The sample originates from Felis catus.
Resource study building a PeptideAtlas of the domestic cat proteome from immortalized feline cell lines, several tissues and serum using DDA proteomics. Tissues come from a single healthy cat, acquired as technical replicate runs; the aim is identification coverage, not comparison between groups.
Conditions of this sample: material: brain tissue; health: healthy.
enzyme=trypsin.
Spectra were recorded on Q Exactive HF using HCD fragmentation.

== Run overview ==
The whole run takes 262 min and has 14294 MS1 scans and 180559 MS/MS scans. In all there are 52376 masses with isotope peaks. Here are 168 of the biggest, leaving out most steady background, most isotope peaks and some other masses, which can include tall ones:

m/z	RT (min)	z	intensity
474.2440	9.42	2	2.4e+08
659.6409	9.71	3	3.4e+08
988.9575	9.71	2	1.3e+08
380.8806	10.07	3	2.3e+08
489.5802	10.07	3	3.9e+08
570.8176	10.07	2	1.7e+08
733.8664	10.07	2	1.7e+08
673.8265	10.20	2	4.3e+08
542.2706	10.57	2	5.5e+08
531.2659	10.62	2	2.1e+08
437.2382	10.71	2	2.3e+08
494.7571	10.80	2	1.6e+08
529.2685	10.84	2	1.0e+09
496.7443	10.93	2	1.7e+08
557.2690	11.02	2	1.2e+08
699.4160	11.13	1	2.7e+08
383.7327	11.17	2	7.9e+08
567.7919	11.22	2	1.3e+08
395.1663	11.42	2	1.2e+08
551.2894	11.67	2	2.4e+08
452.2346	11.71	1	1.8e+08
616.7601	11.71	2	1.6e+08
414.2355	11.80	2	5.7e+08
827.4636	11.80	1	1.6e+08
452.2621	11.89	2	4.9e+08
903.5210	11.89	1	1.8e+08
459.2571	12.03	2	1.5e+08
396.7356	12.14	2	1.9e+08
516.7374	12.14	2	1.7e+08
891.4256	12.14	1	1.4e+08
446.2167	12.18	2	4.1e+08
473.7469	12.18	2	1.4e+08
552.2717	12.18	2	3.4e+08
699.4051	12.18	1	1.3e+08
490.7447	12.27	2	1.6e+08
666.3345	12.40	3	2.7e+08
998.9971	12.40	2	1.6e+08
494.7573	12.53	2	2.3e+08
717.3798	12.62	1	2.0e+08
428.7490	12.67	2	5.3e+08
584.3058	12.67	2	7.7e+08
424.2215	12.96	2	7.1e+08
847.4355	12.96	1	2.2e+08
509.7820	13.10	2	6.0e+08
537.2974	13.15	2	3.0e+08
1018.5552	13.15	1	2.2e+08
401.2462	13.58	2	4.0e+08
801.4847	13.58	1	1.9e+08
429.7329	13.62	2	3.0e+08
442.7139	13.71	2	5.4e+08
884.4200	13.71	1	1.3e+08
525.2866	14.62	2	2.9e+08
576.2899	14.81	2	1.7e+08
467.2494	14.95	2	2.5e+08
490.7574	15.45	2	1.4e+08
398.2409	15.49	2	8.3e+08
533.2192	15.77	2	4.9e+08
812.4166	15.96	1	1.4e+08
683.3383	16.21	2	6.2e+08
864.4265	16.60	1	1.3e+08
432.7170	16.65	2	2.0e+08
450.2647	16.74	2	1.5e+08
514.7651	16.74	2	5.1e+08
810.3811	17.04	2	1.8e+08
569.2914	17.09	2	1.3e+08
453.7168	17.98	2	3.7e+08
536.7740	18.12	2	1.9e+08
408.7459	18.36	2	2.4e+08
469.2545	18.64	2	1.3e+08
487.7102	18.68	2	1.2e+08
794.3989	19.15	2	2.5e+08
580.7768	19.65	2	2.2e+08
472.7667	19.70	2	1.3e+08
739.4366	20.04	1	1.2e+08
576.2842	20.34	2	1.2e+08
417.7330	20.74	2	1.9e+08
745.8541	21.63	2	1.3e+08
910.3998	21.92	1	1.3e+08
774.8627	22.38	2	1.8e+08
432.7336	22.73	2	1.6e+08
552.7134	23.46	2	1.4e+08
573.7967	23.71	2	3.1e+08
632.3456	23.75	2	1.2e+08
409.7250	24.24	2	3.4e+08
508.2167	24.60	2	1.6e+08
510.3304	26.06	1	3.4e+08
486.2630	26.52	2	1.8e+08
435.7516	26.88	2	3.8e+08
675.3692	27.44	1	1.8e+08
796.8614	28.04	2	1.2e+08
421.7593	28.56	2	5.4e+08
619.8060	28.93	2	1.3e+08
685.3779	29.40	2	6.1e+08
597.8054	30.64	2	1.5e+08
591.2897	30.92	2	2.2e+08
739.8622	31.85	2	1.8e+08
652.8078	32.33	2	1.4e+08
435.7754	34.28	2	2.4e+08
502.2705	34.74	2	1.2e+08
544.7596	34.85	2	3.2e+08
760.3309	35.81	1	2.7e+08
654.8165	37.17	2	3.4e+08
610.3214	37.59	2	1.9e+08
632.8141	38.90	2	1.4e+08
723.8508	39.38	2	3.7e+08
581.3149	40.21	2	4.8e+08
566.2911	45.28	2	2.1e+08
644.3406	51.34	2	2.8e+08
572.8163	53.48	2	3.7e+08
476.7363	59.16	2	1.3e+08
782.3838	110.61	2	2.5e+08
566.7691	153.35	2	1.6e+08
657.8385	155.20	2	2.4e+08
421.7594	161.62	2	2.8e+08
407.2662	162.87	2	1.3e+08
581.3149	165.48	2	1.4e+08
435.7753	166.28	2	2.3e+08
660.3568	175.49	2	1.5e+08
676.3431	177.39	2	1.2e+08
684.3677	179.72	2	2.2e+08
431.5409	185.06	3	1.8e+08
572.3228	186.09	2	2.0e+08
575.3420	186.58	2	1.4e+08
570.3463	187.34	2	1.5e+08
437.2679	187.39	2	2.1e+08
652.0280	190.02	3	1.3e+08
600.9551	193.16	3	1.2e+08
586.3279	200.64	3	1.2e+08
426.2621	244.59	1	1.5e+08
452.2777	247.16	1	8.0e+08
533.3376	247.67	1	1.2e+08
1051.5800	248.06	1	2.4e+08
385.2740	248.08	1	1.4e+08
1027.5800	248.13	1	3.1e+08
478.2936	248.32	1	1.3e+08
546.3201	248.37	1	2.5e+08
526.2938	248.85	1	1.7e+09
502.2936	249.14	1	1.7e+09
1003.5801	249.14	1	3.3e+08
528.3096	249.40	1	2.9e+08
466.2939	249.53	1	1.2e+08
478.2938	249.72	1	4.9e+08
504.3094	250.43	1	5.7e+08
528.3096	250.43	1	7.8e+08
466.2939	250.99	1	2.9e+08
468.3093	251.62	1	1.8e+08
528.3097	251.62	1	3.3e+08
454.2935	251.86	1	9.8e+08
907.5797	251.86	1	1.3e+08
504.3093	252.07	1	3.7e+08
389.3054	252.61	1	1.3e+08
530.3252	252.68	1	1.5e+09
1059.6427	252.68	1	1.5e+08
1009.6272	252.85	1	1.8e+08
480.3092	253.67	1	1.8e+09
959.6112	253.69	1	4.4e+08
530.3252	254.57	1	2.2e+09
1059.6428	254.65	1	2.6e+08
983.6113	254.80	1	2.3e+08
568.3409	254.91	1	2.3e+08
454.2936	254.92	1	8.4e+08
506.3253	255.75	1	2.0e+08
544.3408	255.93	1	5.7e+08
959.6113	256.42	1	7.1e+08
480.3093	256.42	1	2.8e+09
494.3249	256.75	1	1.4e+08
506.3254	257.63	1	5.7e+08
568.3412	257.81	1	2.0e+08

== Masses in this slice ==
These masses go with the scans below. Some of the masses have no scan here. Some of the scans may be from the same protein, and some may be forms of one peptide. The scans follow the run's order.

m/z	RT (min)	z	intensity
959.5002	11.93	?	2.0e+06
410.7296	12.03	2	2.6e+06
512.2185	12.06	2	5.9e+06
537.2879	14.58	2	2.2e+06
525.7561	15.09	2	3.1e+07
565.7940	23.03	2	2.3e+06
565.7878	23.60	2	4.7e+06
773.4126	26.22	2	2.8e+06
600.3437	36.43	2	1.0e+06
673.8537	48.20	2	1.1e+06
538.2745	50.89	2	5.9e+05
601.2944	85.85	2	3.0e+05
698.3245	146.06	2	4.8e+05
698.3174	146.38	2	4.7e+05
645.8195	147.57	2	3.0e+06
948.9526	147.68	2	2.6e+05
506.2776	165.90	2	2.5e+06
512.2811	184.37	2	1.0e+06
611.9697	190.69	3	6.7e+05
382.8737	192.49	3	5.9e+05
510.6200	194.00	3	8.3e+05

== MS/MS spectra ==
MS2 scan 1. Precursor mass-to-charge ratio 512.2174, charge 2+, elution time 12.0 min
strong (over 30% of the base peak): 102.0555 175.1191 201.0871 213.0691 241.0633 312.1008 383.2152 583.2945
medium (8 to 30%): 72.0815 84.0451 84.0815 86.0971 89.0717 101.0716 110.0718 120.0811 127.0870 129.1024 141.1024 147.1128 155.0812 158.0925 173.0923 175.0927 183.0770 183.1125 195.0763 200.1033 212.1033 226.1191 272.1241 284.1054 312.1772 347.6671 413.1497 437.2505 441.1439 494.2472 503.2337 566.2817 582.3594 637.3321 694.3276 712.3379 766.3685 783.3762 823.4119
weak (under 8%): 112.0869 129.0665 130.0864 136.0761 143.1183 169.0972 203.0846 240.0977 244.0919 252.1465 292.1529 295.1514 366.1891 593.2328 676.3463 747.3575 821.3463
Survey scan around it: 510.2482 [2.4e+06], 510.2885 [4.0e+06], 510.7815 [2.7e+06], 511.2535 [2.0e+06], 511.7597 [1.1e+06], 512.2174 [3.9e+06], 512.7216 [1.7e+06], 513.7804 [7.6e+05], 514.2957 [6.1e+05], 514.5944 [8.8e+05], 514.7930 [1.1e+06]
Best match: C(+39.99)PAEAEAHR (prob. 0.75); something unlisted (prob. 0.25)
Peak labels:
175.1191 y1
213.0691 a2
583.2945 y5
241.0633 b2
383.2152 y3
102.0555 Imm-E
201.0871 int(AE)
312.1008 b3
84.0451 Imm-E-H2O
783.3762 y7
312.1772 y2
441.1439 b4
284.1054 a3
712.3379 y6
694.3276 y6-H2O
183.0770 int(AE-H2O)
173.0923 int(AE-CO)
347.6671 y6-H2O++
110.0718 Imm-H
272.1241 int(AEA)
158.0925 y1-NH3
413.1497 a4
494.2472 y4-H2O
141.1024 int(PA-CO)
169.0972 int(PA)
112.0869 Imm-R-NH3
366.1891 y3-NH3
295.1514 y2-NH3
292.1529 y5++

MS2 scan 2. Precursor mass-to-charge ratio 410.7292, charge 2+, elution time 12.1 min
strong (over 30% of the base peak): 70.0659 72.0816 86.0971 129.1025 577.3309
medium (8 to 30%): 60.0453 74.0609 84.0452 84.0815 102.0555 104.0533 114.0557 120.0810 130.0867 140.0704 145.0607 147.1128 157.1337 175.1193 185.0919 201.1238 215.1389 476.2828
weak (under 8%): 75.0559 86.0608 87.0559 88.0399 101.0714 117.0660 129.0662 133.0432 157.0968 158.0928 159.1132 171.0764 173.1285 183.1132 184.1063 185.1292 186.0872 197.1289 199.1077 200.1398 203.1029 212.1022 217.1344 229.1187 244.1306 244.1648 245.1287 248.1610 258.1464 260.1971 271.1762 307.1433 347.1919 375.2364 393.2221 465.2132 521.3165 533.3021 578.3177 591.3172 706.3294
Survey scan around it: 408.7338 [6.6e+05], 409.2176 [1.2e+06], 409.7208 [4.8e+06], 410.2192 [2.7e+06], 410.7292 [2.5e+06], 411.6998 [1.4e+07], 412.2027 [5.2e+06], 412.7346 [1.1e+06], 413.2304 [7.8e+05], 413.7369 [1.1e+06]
Best match: SEKSKNK (prob. 0.45); MRGTISR (prob. 0.10); something unlisted (prob. 0.45)
The evidence is split between these peptides.
Peak labels, taking the likeliest candidate:
129.1025 y1-H2O
147.1128 y1
84.0815 Imm-K-NH3
476.2828 y4
130.0867 y1-NH3
60.0453 a1
84.0452 Imm-E-H2O
102.0555 Imm-E
244.1306 y2-NH3
87.0559 Imm-N

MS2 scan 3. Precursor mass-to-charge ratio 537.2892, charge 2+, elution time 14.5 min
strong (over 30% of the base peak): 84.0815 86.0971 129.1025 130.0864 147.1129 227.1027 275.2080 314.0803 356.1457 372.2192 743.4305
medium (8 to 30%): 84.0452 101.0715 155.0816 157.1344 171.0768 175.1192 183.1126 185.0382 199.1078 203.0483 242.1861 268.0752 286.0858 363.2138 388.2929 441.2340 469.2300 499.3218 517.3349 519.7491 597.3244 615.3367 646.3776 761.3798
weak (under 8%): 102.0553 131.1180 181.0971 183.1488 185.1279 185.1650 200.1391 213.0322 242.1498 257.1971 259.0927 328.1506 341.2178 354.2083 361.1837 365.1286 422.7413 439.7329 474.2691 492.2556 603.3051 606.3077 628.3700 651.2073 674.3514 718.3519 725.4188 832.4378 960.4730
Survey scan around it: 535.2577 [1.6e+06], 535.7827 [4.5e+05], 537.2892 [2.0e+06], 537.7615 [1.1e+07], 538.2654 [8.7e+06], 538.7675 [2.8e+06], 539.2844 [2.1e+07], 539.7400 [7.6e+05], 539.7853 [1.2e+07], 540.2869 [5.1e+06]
Best match: IAQSAELADR (prob. 0.90)
Peak labels:
86.0971 Imm-L/I
175.1192 y1
101.0715 Imm-Q
84.0452 Imm-E-H2O
761.3798 y7
157.1344 a2
474.2691 y4
674.3514 y6
102.0553 Imm-E
603.3051 y5
960.4730 y9
185.1279 b2
361.1837 y3

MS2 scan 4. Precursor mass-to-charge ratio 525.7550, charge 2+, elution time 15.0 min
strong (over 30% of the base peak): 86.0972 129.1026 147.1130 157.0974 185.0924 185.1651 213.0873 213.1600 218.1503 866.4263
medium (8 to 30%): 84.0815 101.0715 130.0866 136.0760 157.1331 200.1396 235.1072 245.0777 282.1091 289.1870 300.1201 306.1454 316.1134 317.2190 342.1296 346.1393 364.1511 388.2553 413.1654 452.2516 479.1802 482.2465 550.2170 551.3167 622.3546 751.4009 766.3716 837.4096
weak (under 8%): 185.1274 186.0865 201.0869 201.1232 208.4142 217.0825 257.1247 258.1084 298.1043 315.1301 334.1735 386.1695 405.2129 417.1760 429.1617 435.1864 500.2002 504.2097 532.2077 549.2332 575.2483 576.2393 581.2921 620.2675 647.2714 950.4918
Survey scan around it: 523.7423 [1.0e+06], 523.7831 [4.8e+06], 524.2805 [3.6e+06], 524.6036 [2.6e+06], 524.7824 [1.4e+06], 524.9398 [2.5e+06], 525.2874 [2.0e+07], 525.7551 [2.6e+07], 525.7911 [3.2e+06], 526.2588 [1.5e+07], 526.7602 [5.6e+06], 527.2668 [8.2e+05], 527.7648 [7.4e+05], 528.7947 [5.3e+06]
Best match: SPDEAYAVAK (prob. 0.99)
Peak labels:
157.0974 a2
218.1503 y2
185.0924 b2
147.1130 y1
129.1026 y1-H2O
866.4263 y8
317.2190 y3
84.0815 Imm-K-NH3
130.0866 y1-NH3
300.1201 b3
482.2465 y9++
751.4009 y7
622.3546 y6
316.1134 int(DEA)
388.2553 y4
306.1454 int(AYA)
342.1296 int(PDE)
551.3167 y5
200.1396 y2-H2O
136.0760 Imm-Y
413.1654 int(PDEA)
282.1091 b3-H2O
479.1802 int(DEAY)
346.1393 int(EAY-H2O)
364.1511 int(EAY)
435.1864 int(EAYA)
429.1617 b4
647.2714 int(PDEAYA)
405.2129 int(AYAV)
500.2002 b5
201.1232 y2-NH3
298.1043 int(DEA-H2O)

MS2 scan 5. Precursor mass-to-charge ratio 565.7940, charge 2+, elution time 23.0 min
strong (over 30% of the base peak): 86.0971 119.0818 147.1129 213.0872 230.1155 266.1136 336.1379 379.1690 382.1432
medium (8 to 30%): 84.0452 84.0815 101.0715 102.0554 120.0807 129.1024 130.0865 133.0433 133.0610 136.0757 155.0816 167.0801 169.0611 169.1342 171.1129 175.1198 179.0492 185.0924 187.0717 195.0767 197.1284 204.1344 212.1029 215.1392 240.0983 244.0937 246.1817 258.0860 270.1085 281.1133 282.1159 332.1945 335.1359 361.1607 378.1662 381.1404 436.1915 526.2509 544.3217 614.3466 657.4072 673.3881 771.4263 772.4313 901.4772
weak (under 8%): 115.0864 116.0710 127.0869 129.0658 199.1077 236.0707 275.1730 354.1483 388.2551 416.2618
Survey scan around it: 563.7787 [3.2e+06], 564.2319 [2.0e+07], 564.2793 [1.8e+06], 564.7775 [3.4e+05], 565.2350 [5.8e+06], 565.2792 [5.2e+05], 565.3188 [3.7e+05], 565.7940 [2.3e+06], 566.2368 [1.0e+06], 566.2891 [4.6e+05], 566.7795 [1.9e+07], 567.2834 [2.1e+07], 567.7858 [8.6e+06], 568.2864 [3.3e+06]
Best match: TQEDLQQLR (prob. 0.99)
Peak labels:
213.0872 b2-NH3
86.0971 Imm-L/I
230.1155 b2
901.4772 y7
772.4313 y6
84.0452 Imm-E-H2O
175.1198 y1
657.4072 y5
101.0715 Imm-Q
102.0554 Imm-E
544.3217 y4
212.1029 b2-H2O
416.2618 y3

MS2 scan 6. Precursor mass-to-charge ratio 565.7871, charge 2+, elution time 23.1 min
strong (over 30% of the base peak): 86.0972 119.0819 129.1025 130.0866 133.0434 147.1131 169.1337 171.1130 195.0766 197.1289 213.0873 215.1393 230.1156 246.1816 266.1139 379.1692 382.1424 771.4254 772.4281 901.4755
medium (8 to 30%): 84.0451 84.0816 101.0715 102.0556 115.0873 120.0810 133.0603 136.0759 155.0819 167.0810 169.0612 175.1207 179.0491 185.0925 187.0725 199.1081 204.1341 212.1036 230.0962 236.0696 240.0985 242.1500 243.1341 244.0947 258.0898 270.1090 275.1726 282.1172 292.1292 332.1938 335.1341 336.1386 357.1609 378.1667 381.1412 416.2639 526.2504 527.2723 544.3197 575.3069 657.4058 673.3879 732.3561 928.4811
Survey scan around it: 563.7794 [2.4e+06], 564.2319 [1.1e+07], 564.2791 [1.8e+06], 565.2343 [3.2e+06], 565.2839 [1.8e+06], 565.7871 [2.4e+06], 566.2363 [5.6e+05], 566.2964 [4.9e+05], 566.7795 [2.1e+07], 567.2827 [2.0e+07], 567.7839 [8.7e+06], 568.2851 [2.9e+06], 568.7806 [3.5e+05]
Same precursor as scan 5 and at about the same time. Shared peaks include that scan's b2, y1, y3, y4, y5, y6 and y7.
Best match: TQEDLQQLR (prob. 0.90)
Peak labels:
213.0873 b2-NH3
86.0972 Imm-L/I
230.1156 b2
901.4755 y7
772.4281 y6
175.1207 y1
84.0451 Imm-E-H2O
657.4058 y5
212.1036 b2-H2O
101.0715 Imm-Q
102.0556 Imm-E
544.3197 y4
416.2639 y3

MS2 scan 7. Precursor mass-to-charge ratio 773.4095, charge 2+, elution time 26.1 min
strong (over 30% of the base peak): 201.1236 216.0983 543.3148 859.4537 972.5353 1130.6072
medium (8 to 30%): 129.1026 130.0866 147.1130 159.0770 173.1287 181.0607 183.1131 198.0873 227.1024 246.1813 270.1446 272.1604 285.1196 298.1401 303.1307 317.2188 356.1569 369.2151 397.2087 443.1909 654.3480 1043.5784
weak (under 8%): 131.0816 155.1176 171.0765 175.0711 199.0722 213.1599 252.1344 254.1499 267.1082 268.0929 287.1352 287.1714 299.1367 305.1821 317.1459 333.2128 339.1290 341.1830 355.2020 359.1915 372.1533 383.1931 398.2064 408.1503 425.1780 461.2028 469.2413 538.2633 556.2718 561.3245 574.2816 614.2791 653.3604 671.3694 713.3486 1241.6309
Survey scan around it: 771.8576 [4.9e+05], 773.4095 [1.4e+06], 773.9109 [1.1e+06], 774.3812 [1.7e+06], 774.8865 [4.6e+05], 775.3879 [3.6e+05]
Best match: LSSQSAISTQPEAVK (prob. 0.99)
Peak labels:
543.3148 y5
859.4537 y8
972.5353 y9
201.1236 b2
216.0983 int(SQ)
1130.6072 y11
298.1401 int(PEA)
397.2087 int(PEAV)
1043.5784 y10
147.1130 y1
173.1287 a2
317.2188 y3
303.1307 int(SSQ)
285.1196 int(SSQ-H2O)
183.1131 b2-H2O
198.0873 int(SQ-H2O)
129.1026 y1-H2O
270.1446 b3-H2O
246.1813 y2
272.1604 int(SAI)
654.3480 y6-NH3
227.1024 int(PE)
159.0770 int(SA)
130.0866 y1-NH3
254.1499 int(SAI-H2O)
574.2816 b6
299.1367 int(STQ-H2O)
131.0816 int(SA-CO)
671.3694 y6
317.1459 int(STQ)
556.2718 b6-H2O
175.0711 int(SS)
359.1915 int(SAIS)
653.3604 y6-H2O
398.2064 b4-H2O
287.1352 int(QSA)
1241.6309 y12-NH3

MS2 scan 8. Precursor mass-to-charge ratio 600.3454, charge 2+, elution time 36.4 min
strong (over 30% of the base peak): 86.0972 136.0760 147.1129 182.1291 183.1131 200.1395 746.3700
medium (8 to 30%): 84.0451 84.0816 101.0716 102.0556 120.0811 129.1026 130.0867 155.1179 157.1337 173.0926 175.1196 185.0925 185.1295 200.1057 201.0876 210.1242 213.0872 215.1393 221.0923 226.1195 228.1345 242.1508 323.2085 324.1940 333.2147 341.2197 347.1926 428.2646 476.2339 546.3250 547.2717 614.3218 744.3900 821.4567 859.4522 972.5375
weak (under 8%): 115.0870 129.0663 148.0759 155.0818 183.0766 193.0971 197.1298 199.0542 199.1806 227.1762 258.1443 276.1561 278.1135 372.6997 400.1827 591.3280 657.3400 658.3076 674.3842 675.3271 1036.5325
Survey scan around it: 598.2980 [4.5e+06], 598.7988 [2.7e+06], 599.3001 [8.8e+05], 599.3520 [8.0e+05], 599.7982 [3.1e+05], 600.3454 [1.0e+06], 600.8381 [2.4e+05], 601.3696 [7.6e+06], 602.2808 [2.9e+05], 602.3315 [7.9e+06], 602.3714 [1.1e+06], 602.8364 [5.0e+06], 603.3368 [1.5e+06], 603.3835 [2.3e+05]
Best match: QVLLAQAEAEK (prob. 0.90)
Peak labels:
86.0972 Imm-L/I
200.1395 a2
746.3700 y7
147.1129 y1
228.1345 b2
210.1242 b2-H2O
129.1026 y1-H2O
859.4522 y8
547.2717 y5
130.0867 y1-NH3
972.5375 y9
101.0716 a1
201.0876 int(AE)
347.1926 y3
84.0451 Imm-E-H2O
84.0816 Imm-K-NH3
102.0556 Imm-E
323.2085 b3-H2O
324.1940 b3-NH3
476.2339 y4
157.1337 int(LA-CO)
185.1295 int(LA)
341.2197 b3
173.0926 int(AE-CO)
675.3271 y6
199.1806 int(LL-CO)
1036.5325 b10-NH3
591.3280 parent-H2O++
658.3076 y6-NH3
183.0766 int(AE-H2O)
258.1443 y2-H2O
400.1827 int(AQAE)
276.1561 y2
227.1762 int(LL)
Probable second peptide in the scan: YGGTFQNVSVK/2 at m/z 600.30, with b2 221.0923, b3 278.1135, y3 333.2147, y5 546.3250, y6 674.3842, y7 821.4567

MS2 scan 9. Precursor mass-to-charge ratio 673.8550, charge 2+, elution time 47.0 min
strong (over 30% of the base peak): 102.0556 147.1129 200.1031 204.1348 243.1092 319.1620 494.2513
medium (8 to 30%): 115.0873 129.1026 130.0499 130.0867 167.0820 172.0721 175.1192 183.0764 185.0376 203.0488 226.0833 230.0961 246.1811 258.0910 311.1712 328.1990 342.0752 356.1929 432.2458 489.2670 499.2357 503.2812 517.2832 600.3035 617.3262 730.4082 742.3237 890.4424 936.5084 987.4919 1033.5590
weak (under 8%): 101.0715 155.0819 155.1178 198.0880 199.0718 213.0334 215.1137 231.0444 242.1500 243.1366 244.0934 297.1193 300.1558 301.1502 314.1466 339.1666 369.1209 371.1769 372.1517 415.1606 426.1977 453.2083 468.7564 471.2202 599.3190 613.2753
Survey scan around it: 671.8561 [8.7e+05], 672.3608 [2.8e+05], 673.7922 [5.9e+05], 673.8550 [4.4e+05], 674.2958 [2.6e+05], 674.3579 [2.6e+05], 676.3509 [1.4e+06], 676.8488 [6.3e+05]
Best match: AQNPPELYLSSK (prob. 0.90)
Peak labels:
147.1129 y1
200.1031 b2
102.0556 Imm-E
129.1026 y1-H2O
130.0867 y1-NH3
183.0764 b2-NH3
1033.5590 y9
936.5084 y8
517.2832 y9++
297.1193 b3-NH3
468.7564 y8++
101.0715 Imm-Q
314.1466 b3

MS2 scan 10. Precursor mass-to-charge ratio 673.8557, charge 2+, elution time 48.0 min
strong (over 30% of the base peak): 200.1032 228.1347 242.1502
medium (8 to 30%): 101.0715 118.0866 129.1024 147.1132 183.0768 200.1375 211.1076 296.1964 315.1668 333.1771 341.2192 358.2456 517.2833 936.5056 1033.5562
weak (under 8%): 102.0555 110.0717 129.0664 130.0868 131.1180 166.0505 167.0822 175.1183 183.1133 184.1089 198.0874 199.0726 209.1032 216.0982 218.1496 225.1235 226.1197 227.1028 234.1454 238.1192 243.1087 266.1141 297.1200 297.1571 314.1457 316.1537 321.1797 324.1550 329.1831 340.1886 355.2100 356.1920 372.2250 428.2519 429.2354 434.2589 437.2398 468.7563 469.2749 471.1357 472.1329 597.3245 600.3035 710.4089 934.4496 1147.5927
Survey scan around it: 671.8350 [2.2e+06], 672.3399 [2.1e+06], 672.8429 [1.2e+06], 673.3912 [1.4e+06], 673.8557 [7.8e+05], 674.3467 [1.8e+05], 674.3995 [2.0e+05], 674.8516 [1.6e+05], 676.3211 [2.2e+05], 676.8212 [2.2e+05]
The same precursor as scan 9. Shared peaks include scan 9's b2, b3, y1, y8, y8++, y9 and y9++.
Best match: AQNPPELYLSSK (prob. 0.99)
Peak labels:
200.1032 b2
1033.5562 y9
183.0768 b2-NH3
101.0715 Imm-Q
936.5056 y8
129.1024 y1-H2O
147.1132 y1
517.2833 y9++
321.1797 y3
130.0868 y1-NH3
468.7563 y8++
600.3035 int(PPELY)
314.1457 b3
597.3245 y5
437.2398 int(PPEL)
297.1200 b3-NH3
710.4089 y6
434.2589 y4
102.0555 Imm-E
324.1550 int(PPE)
340.1886 int(PEL)
234.1454 y2
1147.5927 y10

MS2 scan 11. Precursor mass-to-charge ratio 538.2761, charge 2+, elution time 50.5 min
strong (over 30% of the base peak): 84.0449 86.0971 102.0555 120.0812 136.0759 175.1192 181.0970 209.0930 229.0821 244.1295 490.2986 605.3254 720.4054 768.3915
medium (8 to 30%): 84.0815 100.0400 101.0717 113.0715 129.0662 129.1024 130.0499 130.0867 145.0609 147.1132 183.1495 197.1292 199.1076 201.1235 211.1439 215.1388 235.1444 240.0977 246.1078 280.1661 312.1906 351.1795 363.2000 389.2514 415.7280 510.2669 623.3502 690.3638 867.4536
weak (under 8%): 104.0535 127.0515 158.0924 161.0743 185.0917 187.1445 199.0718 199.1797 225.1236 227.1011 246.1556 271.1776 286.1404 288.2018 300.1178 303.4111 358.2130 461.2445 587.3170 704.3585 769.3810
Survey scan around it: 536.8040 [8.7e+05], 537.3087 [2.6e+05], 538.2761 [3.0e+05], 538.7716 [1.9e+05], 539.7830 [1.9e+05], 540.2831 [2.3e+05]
Best match: (-17.03)-QPVYDTTIR (prob. 0.99)
Peak labels:
136.0759 Imm-Y
86.0971 Imm-L/I
605.3254 y5
175.1192 y1
490.2986 y4
768.3915 y6
209.0930 b2
84.0449 a1
181.0970 a2
101.0717 Imm-Q
215.1388 int(TI)
280.1661 a3
867.4536 y7
389.2514 y3
197.1292 int(PV)
187.1445 int(TI-CO)
158.0924 y1-NH3
587.3170 y5-H2O
271.1776 y2-NH3
288.2018 y2

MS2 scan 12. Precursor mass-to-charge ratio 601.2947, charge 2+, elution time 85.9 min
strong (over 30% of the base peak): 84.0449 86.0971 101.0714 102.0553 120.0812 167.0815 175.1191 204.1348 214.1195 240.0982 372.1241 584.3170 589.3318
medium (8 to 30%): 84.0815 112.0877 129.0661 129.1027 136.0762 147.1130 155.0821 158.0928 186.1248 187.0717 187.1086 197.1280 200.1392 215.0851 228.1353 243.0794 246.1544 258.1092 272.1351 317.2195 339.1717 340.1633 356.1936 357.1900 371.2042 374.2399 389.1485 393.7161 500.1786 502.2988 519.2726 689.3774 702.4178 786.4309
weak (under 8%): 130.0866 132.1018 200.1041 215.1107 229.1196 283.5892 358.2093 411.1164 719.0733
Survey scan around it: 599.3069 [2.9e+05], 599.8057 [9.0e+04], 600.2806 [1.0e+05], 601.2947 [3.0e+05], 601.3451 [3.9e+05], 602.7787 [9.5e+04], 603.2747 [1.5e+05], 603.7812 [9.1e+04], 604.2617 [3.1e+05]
Best match: (-17.03)-QMEQLSGAGLGK (prob. 0.99)
Peak labels:
86.0971 Imm-L/I
204.1348 y2
101.0714 Imm-Q
102.0553 Imm-E
84.0449 a1
372.1241 b3
589.3318 y7
702.4178 y8
228.1353 int(GLG)
147.1130 y1
243.0794 b2
129.1027 y1-H2O
215.0851 a2
374.2399 y4
500.1786 b4
84.0815 Imm-K-NH3
317.2195 y3
186.1248 y2-H2O
187.1086 y2-NH3
502.2988 y6
389.1485 int(MEQ)
130.0866 y1-NH3

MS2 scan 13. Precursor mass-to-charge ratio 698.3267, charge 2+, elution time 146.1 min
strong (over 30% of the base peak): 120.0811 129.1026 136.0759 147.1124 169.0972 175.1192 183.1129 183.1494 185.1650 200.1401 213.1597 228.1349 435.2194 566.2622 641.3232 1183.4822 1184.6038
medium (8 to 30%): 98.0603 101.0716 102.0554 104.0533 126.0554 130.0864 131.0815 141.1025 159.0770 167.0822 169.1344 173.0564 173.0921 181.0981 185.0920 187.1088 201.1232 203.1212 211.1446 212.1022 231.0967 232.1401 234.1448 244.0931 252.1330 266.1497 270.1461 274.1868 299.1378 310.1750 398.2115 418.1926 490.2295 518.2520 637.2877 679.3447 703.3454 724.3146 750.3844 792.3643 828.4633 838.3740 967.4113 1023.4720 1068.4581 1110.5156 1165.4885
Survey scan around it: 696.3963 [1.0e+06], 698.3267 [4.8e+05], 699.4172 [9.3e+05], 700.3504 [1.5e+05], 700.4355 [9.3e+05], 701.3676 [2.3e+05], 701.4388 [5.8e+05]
Best match: VLDTENSFEEGR (prob. 0.99)
Peak labels:
175.1192 y1
185.1650 a2
120.0811 Imm-F
1183.4822 y10
213.1597 b2
1068.4581 y9
102.0554 Imm-E
838.3740 y7
967.4113 y8
232.1401 y2
310.1750 b3-H2O
637.2877 y5
1165.4885 y10-H2O
724.3146 y6
490.2295 y4

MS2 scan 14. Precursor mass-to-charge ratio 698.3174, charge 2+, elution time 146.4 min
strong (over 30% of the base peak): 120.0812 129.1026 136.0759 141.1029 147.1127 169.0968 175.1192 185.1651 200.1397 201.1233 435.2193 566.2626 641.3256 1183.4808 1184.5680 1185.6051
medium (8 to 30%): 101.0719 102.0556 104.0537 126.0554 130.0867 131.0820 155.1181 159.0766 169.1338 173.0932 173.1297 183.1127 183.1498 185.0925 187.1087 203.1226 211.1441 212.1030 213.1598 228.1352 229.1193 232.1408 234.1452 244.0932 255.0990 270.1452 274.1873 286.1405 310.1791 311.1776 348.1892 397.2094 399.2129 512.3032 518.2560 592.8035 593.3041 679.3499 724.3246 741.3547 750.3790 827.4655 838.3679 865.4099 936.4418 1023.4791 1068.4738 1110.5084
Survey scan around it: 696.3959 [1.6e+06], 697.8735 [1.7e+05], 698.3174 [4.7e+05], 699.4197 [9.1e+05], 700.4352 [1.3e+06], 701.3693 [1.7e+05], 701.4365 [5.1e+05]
Same precursor as scan 13 and at about the same time. Shared peaks include scan 13's b2, y1, y2, y6, y7 and y10.
Best match: VLDTENSFEEGR (prob. 0.99)
Peak labels:
175.1192 y1
120.0812 Imm-F
185.1651 a2
1183.4808 y10
102.0556 Imm-E
213.1598 b2
838.3679 y7
310.1791 b3-H2O
232.1408 y2
724.3246 y6

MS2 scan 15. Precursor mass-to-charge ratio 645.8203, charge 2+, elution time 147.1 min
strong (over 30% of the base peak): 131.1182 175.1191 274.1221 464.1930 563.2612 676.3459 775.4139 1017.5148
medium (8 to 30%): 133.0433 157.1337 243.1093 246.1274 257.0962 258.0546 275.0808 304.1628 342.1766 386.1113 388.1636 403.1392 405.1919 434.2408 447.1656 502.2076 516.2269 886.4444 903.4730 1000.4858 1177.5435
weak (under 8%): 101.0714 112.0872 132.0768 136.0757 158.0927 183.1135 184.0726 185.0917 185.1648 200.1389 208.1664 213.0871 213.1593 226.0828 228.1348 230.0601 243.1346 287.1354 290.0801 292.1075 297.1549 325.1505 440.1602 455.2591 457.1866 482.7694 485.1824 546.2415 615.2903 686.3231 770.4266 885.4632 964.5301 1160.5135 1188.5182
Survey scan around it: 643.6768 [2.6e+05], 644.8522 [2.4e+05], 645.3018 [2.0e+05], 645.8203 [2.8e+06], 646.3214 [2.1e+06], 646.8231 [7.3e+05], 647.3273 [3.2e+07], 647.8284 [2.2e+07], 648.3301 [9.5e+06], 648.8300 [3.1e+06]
Best match: IC(+57.02)NQVLVC(+57.02)ER (prob. 0.99)
Peak labels:
676.3459 y5
1017.5148 y8
775.4139 y6
274.1221 b2
563.2612 y4
175.1191 y1
464.1930 y3
403.1392 int(C(+57.02)NQ)
903.4730 y7
133.0433 Imm-C(cam)
275.0808 int(C(+57.02)N)
243.1093 int(NQ)
447.1656 y3-NH3
246.1274 a2
1177.5435 y9
342.1766 int(NQV)
886.4444 y7-NH3
1000.4858 y8-NH3
304.1628 y2
516.2269 b4
502.2076 int(C(+57.02)NQV)
388.1636 b3
200.1389 int(QV-CO)
101.0714 Imm-Q
1160.5135 y9-NH3
158.0927 y1-NH3
455.2591 int(NQVL)
290.0801 int(C(+57.02)E)
213.1593 int(VL)
615.2903 b5
185.1648 int(VL-CO)
287.1354 y2-NH3
228.1348 int(QV)
112.0872 Imm-R-NH3
885.4632 y7-H2O

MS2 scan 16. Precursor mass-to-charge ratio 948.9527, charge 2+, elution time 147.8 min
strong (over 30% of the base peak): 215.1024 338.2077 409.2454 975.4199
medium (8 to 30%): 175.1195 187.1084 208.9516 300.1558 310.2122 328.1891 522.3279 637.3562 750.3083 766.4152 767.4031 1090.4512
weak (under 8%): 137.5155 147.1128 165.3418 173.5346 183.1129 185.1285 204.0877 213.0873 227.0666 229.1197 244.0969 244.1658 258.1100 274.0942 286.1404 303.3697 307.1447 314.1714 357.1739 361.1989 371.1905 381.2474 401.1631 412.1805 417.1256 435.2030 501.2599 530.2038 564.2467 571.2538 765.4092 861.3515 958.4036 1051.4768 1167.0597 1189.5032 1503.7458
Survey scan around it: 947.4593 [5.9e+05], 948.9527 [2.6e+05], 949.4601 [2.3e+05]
Best match: (-17.03)-QLLALDAVDPQGEEQC(+57.02)K (prob. 0.99)
Peak labels:
338.2077 b3
409.2454 b4
975.4199 y8
215.1024 int(VD)
300.1558 int(ALD)
750.3083 y6
187.1084 int(VD-CO)
637.3562 b6
310.2122 a3
1090.4512 y9
522.3279 b5
564.2467 y4
213.0873 int(DP)
185.1285 int(LA)
381.2474 a4
435.2030 y3
307.1447 y2
147.1128 y1
371.1905 int(ALDA)
258.1100 int(EQ)
286.1404 int(DAV)
412.1805 int(PQGE)
229.1197 int(LD)

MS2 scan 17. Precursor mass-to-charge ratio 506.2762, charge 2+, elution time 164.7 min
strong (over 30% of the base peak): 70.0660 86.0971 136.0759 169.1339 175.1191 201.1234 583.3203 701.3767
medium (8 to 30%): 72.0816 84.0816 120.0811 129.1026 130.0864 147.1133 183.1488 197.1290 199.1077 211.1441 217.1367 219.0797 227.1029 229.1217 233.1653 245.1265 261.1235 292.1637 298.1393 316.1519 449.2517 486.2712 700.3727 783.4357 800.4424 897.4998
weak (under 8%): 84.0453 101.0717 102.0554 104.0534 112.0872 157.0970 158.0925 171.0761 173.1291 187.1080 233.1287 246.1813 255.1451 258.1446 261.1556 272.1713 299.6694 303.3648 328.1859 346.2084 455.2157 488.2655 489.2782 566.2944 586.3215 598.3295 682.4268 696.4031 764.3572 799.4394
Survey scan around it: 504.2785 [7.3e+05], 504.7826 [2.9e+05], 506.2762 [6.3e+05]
Best match: DLSLPPVDR (prob. 0.75); something unlisted (prob. 0.25)
Peak labels:
70.0660 Imm-P
86.0971 Imm-L/I
175.1191 y1
201.1234 a2
583.3203 y5
169.1339 int(PV-CO)
298.1393 b3-H2O
72.0816 Imm-V
197.1290 int(PV)
229.1217 b2
211.1441 int(LP)
183.1488 int(LP-CO)
783.4357 y7
292.1637 y5++
486.2712 y4
316.1519 b3
158.0925 y1-NH3
112.0872 Imm-R-NH3
696.4031 y6
566.2944 y5-NH3

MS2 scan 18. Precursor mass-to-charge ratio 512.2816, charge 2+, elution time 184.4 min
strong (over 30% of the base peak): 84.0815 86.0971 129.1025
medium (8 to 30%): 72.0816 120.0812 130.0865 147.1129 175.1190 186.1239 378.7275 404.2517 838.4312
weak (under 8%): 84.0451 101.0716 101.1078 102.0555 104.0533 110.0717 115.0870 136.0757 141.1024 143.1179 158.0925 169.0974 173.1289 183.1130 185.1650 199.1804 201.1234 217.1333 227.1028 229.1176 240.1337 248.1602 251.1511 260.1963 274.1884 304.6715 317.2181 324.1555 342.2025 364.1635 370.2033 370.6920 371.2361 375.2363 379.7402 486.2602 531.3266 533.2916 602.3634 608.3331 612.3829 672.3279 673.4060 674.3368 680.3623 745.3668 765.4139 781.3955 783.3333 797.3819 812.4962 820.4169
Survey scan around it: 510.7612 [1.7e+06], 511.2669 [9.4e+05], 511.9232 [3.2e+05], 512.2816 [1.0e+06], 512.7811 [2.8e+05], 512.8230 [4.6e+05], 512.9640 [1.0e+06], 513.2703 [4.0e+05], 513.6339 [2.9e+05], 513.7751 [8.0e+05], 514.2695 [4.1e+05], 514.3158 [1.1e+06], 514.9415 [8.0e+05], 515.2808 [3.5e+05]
Best match: GKGTFESGLK (prob. 0.99)
Peak labels:
129.1025 y1-H2O
84.0815 Imm-K-NH3
86.0971 Imm-L/I
147.1129 y1
130.0865 y1-NH3
120.0812 Imm-F
838.4312 y8
186.1239 b2
404.2517 y4
169.0974 b2-NH3
84.0451 Imm-E-H2O
102.0555 Imm-E
317.2181 y3
680.3623 y6
101.1078 Imm-K
533.2916 y5
260.1963 y2
820.4169 y8-H2O
Probable second peptide in the scan: APVPASELVAAGVLSR/3 at m/z 512.96, with y1 175.1190, y3 375.2363, y5 531.3266, y6 602.3634, b8 765.4139

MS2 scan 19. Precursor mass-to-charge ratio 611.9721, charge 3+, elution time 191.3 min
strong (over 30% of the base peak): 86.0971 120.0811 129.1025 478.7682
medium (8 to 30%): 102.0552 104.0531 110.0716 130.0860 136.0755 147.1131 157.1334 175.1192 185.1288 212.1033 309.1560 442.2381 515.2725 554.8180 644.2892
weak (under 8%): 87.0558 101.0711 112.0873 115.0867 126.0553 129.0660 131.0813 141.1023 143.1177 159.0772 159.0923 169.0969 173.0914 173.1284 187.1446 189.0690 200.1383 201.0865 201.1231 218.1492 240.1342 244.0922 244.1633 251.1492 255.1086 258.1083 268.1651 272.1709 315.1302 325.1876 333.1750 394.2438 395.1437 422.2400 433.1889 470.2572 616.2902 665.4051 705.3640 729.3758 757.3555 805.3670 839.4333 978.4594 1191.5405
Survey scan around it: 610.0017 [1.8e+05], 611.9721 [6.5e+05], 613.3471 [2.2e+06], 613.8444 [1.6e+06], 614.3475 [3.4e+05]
Best match: MGFPPNIVDSAAENMIK (prob. 0.90)
Peak labels:
86.0971 Imm-L/I
129.1025 y1-H2O
120.0811 Imm-F
147.1131 y1
309.1560 y5-NH3++
104.0531 Imm-M
644.2892 b6
102.0552 Imm-E
130.0860 y1-NH3
422.2400 int(PPNI)
705.3640 y6
87.0558 Imm-N
315.1302 int(AEN)
729.3758 a7
978.4594 y9
433.1889 b4
189.0690 b2
616.2902 a6
757.3555 b7
325.1876 int(PNI)

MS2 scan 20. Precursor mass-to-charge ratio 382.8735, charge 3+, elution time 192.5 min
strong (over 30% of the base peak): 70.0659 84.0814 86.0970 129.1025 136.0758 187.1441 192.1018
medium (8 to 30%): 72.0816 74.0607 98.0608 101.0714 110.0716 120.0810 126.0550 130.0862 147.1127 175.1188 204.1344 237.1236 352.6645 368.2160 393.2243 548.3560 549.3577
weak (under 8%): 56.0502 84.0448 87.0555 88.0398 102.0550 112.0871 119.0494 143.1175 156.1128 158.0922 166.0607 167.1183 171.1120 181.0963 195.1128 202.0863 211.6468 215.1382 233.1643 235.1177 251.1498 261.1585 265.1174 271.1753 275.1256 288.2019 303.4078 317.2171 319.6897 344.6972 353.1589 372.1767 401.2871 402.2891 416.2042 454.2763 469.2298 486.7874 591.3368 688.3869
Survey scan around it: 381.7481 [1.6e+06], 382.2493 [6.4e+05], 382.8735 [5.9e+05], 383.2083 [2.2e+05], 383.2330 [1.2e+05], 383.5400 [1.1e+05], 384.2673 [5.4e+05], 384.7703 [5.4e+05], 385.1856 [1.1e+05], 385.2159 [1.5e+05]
Best match: YTPPPHHLGK (prob. 0.99)
Peak labels:
70.0659 Imm-P
136.0758 Imm-Y
84.0814 Imm-K-NH3
86.0970 Imm-L/I
129.1025 y1-H2O
110.0716 Imm-H
237.1236 a2
147.1127 y1
130.0862 y1-NH3
74.0607 y1++
393.2243 y7++
204.1344 y2
454.2763 y4
235.1177 int(PH)
251.1498 int(HL)
143.1175 int(LG-CO)
344.6972 y6++
167.1183 int(PP-CO)
317.2171 y3
469.2298 int(PPHH)
265.1174 b2
275.1256 int(HH)
688.3869 y6
195.1128 int(PP)
591.3368 y5
171.1120 int(LG)
372.1767 int(PHH)

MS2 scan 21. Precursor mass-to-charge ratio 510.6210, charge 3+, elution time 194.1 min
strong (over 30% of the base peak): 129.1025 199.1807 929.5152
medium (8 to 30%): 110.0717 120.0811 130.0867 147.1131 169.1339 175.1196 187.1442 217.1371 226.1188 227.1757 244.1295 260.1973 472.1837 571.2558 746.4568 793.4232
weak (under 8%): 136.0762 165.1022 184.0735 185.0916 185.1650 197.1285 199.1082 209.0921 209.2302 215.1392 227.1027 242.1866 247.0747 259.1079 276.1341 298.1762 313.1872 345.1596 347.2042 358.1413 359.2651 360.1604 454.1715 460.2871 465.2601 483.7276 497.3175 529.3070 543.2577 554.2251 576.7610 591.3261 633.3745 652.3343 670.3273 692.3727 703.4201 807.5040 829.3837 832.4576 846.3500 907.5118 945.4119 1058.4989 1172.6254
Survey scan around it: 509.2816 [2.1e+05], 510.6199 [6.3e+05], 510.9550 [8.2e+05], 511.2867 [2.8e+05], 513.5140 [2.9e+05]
Best match: ILMDKPEMNVVLK (prob. 0.99)
Peak labels:
129.1025 y1-H2O
199.1807 a2
929.5152 y8
147.1131 y1
130.0867 y1-NH3
571.2558 int(PEMNV)
260.1973 y2
227.1757 b2
472.1837 int(PEMN)
670.3273 int(PEMNVV)
465.2601 y8++
358.1413 int(PEM)
359.2651 y3
703.4201 y6
529.3070 y9++
313.1872 int(NVV)
832.4576 y7
692.3727 b12++
242.1866 y2-H2O
360.1604 int(LMD)
345.1596 int(MNV)
1172.6254 y10

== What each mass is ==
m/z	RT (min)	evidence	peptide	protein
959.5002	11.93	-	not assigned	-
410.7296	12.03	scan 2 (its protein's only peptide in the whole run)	SEKSKNK (only a guess)	ANKRD12, if the peptide is right (rests on one peptide)
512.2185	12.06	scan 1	C(+39.99)PAEAEAHR (uncertain)	FLOT2, if the peptide is right
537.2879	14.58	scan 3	IAQSAELADR	MACF1
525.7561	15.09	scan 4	SPDEAYAVAK	SUCLA2
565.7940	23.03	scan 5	TQEDLQQLR	MACF1
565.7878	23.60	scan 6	TQEDLQQLR	MACF1
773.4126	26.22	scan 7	LSSQSAISTQPEAVK	MACF1
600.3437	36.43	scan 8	QVLLAQAEAEK	FLOT2
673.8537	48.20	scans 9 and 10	AQNPPELYLSSK	BAG5
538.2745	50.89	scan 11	(-17.03)-QPVYDTTIR	MACF1
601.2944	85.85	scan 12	(-17.03)-QMEQLSGAGLGK	MACF1
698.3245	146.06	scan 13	VLDTENSFEEGR	MACF1
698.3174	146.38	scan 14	VLDTENSFEEGR	MACF1
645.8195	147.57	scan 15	IC(+57.02)NQVLVC(+57.02)ER	SUCLA2
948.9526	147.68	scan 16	(-17.03)-QLLALDAVDPQGEEQC(+57.02)K	BAG5
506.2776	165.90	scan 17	DLSLPPVDR (uncertain)	NPEPPS, if the peptide is right
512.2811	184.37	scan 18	GKGTFESGLK	SUCLA2
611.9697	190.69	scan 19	MGFPPNIVDSAAENMIK	SUCLA2
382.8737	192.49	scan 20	YTPPPHHLGK	NDUFS5
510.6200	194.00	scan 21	ILMDKPEMNVVLK	NPEPPS

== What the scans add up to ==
- Scans 3, 5, 6, 7, 11, 12, 13 and 14: 6 peptides of Microtubule actin crosslinking factor 1 (MACF1, A0ABI8AFZ0). These scans cover residues 1087-1095, 3757-3768, 3931-3942, 4693-4707, 5393-5402 and 6696-6704 of its 7545 residues.
- Scans 4, 15, 18 and 19: 4 peptides of Succinate--CoA ligase [ADP-forming] subunit beta, mitochondrial (SUCLA2, A0ABI7ZC75). These scans cover residues 83-92, 111-120, 155-164 and 230-246 of its 467 residues.
- Scans 9, 10 and 16: 2 peptides of BAG family molecular chaperone regulator 5 (BAG5, A0ABI7XE25). These scans cover residues 333-344 and 442-458 of its 484 residues.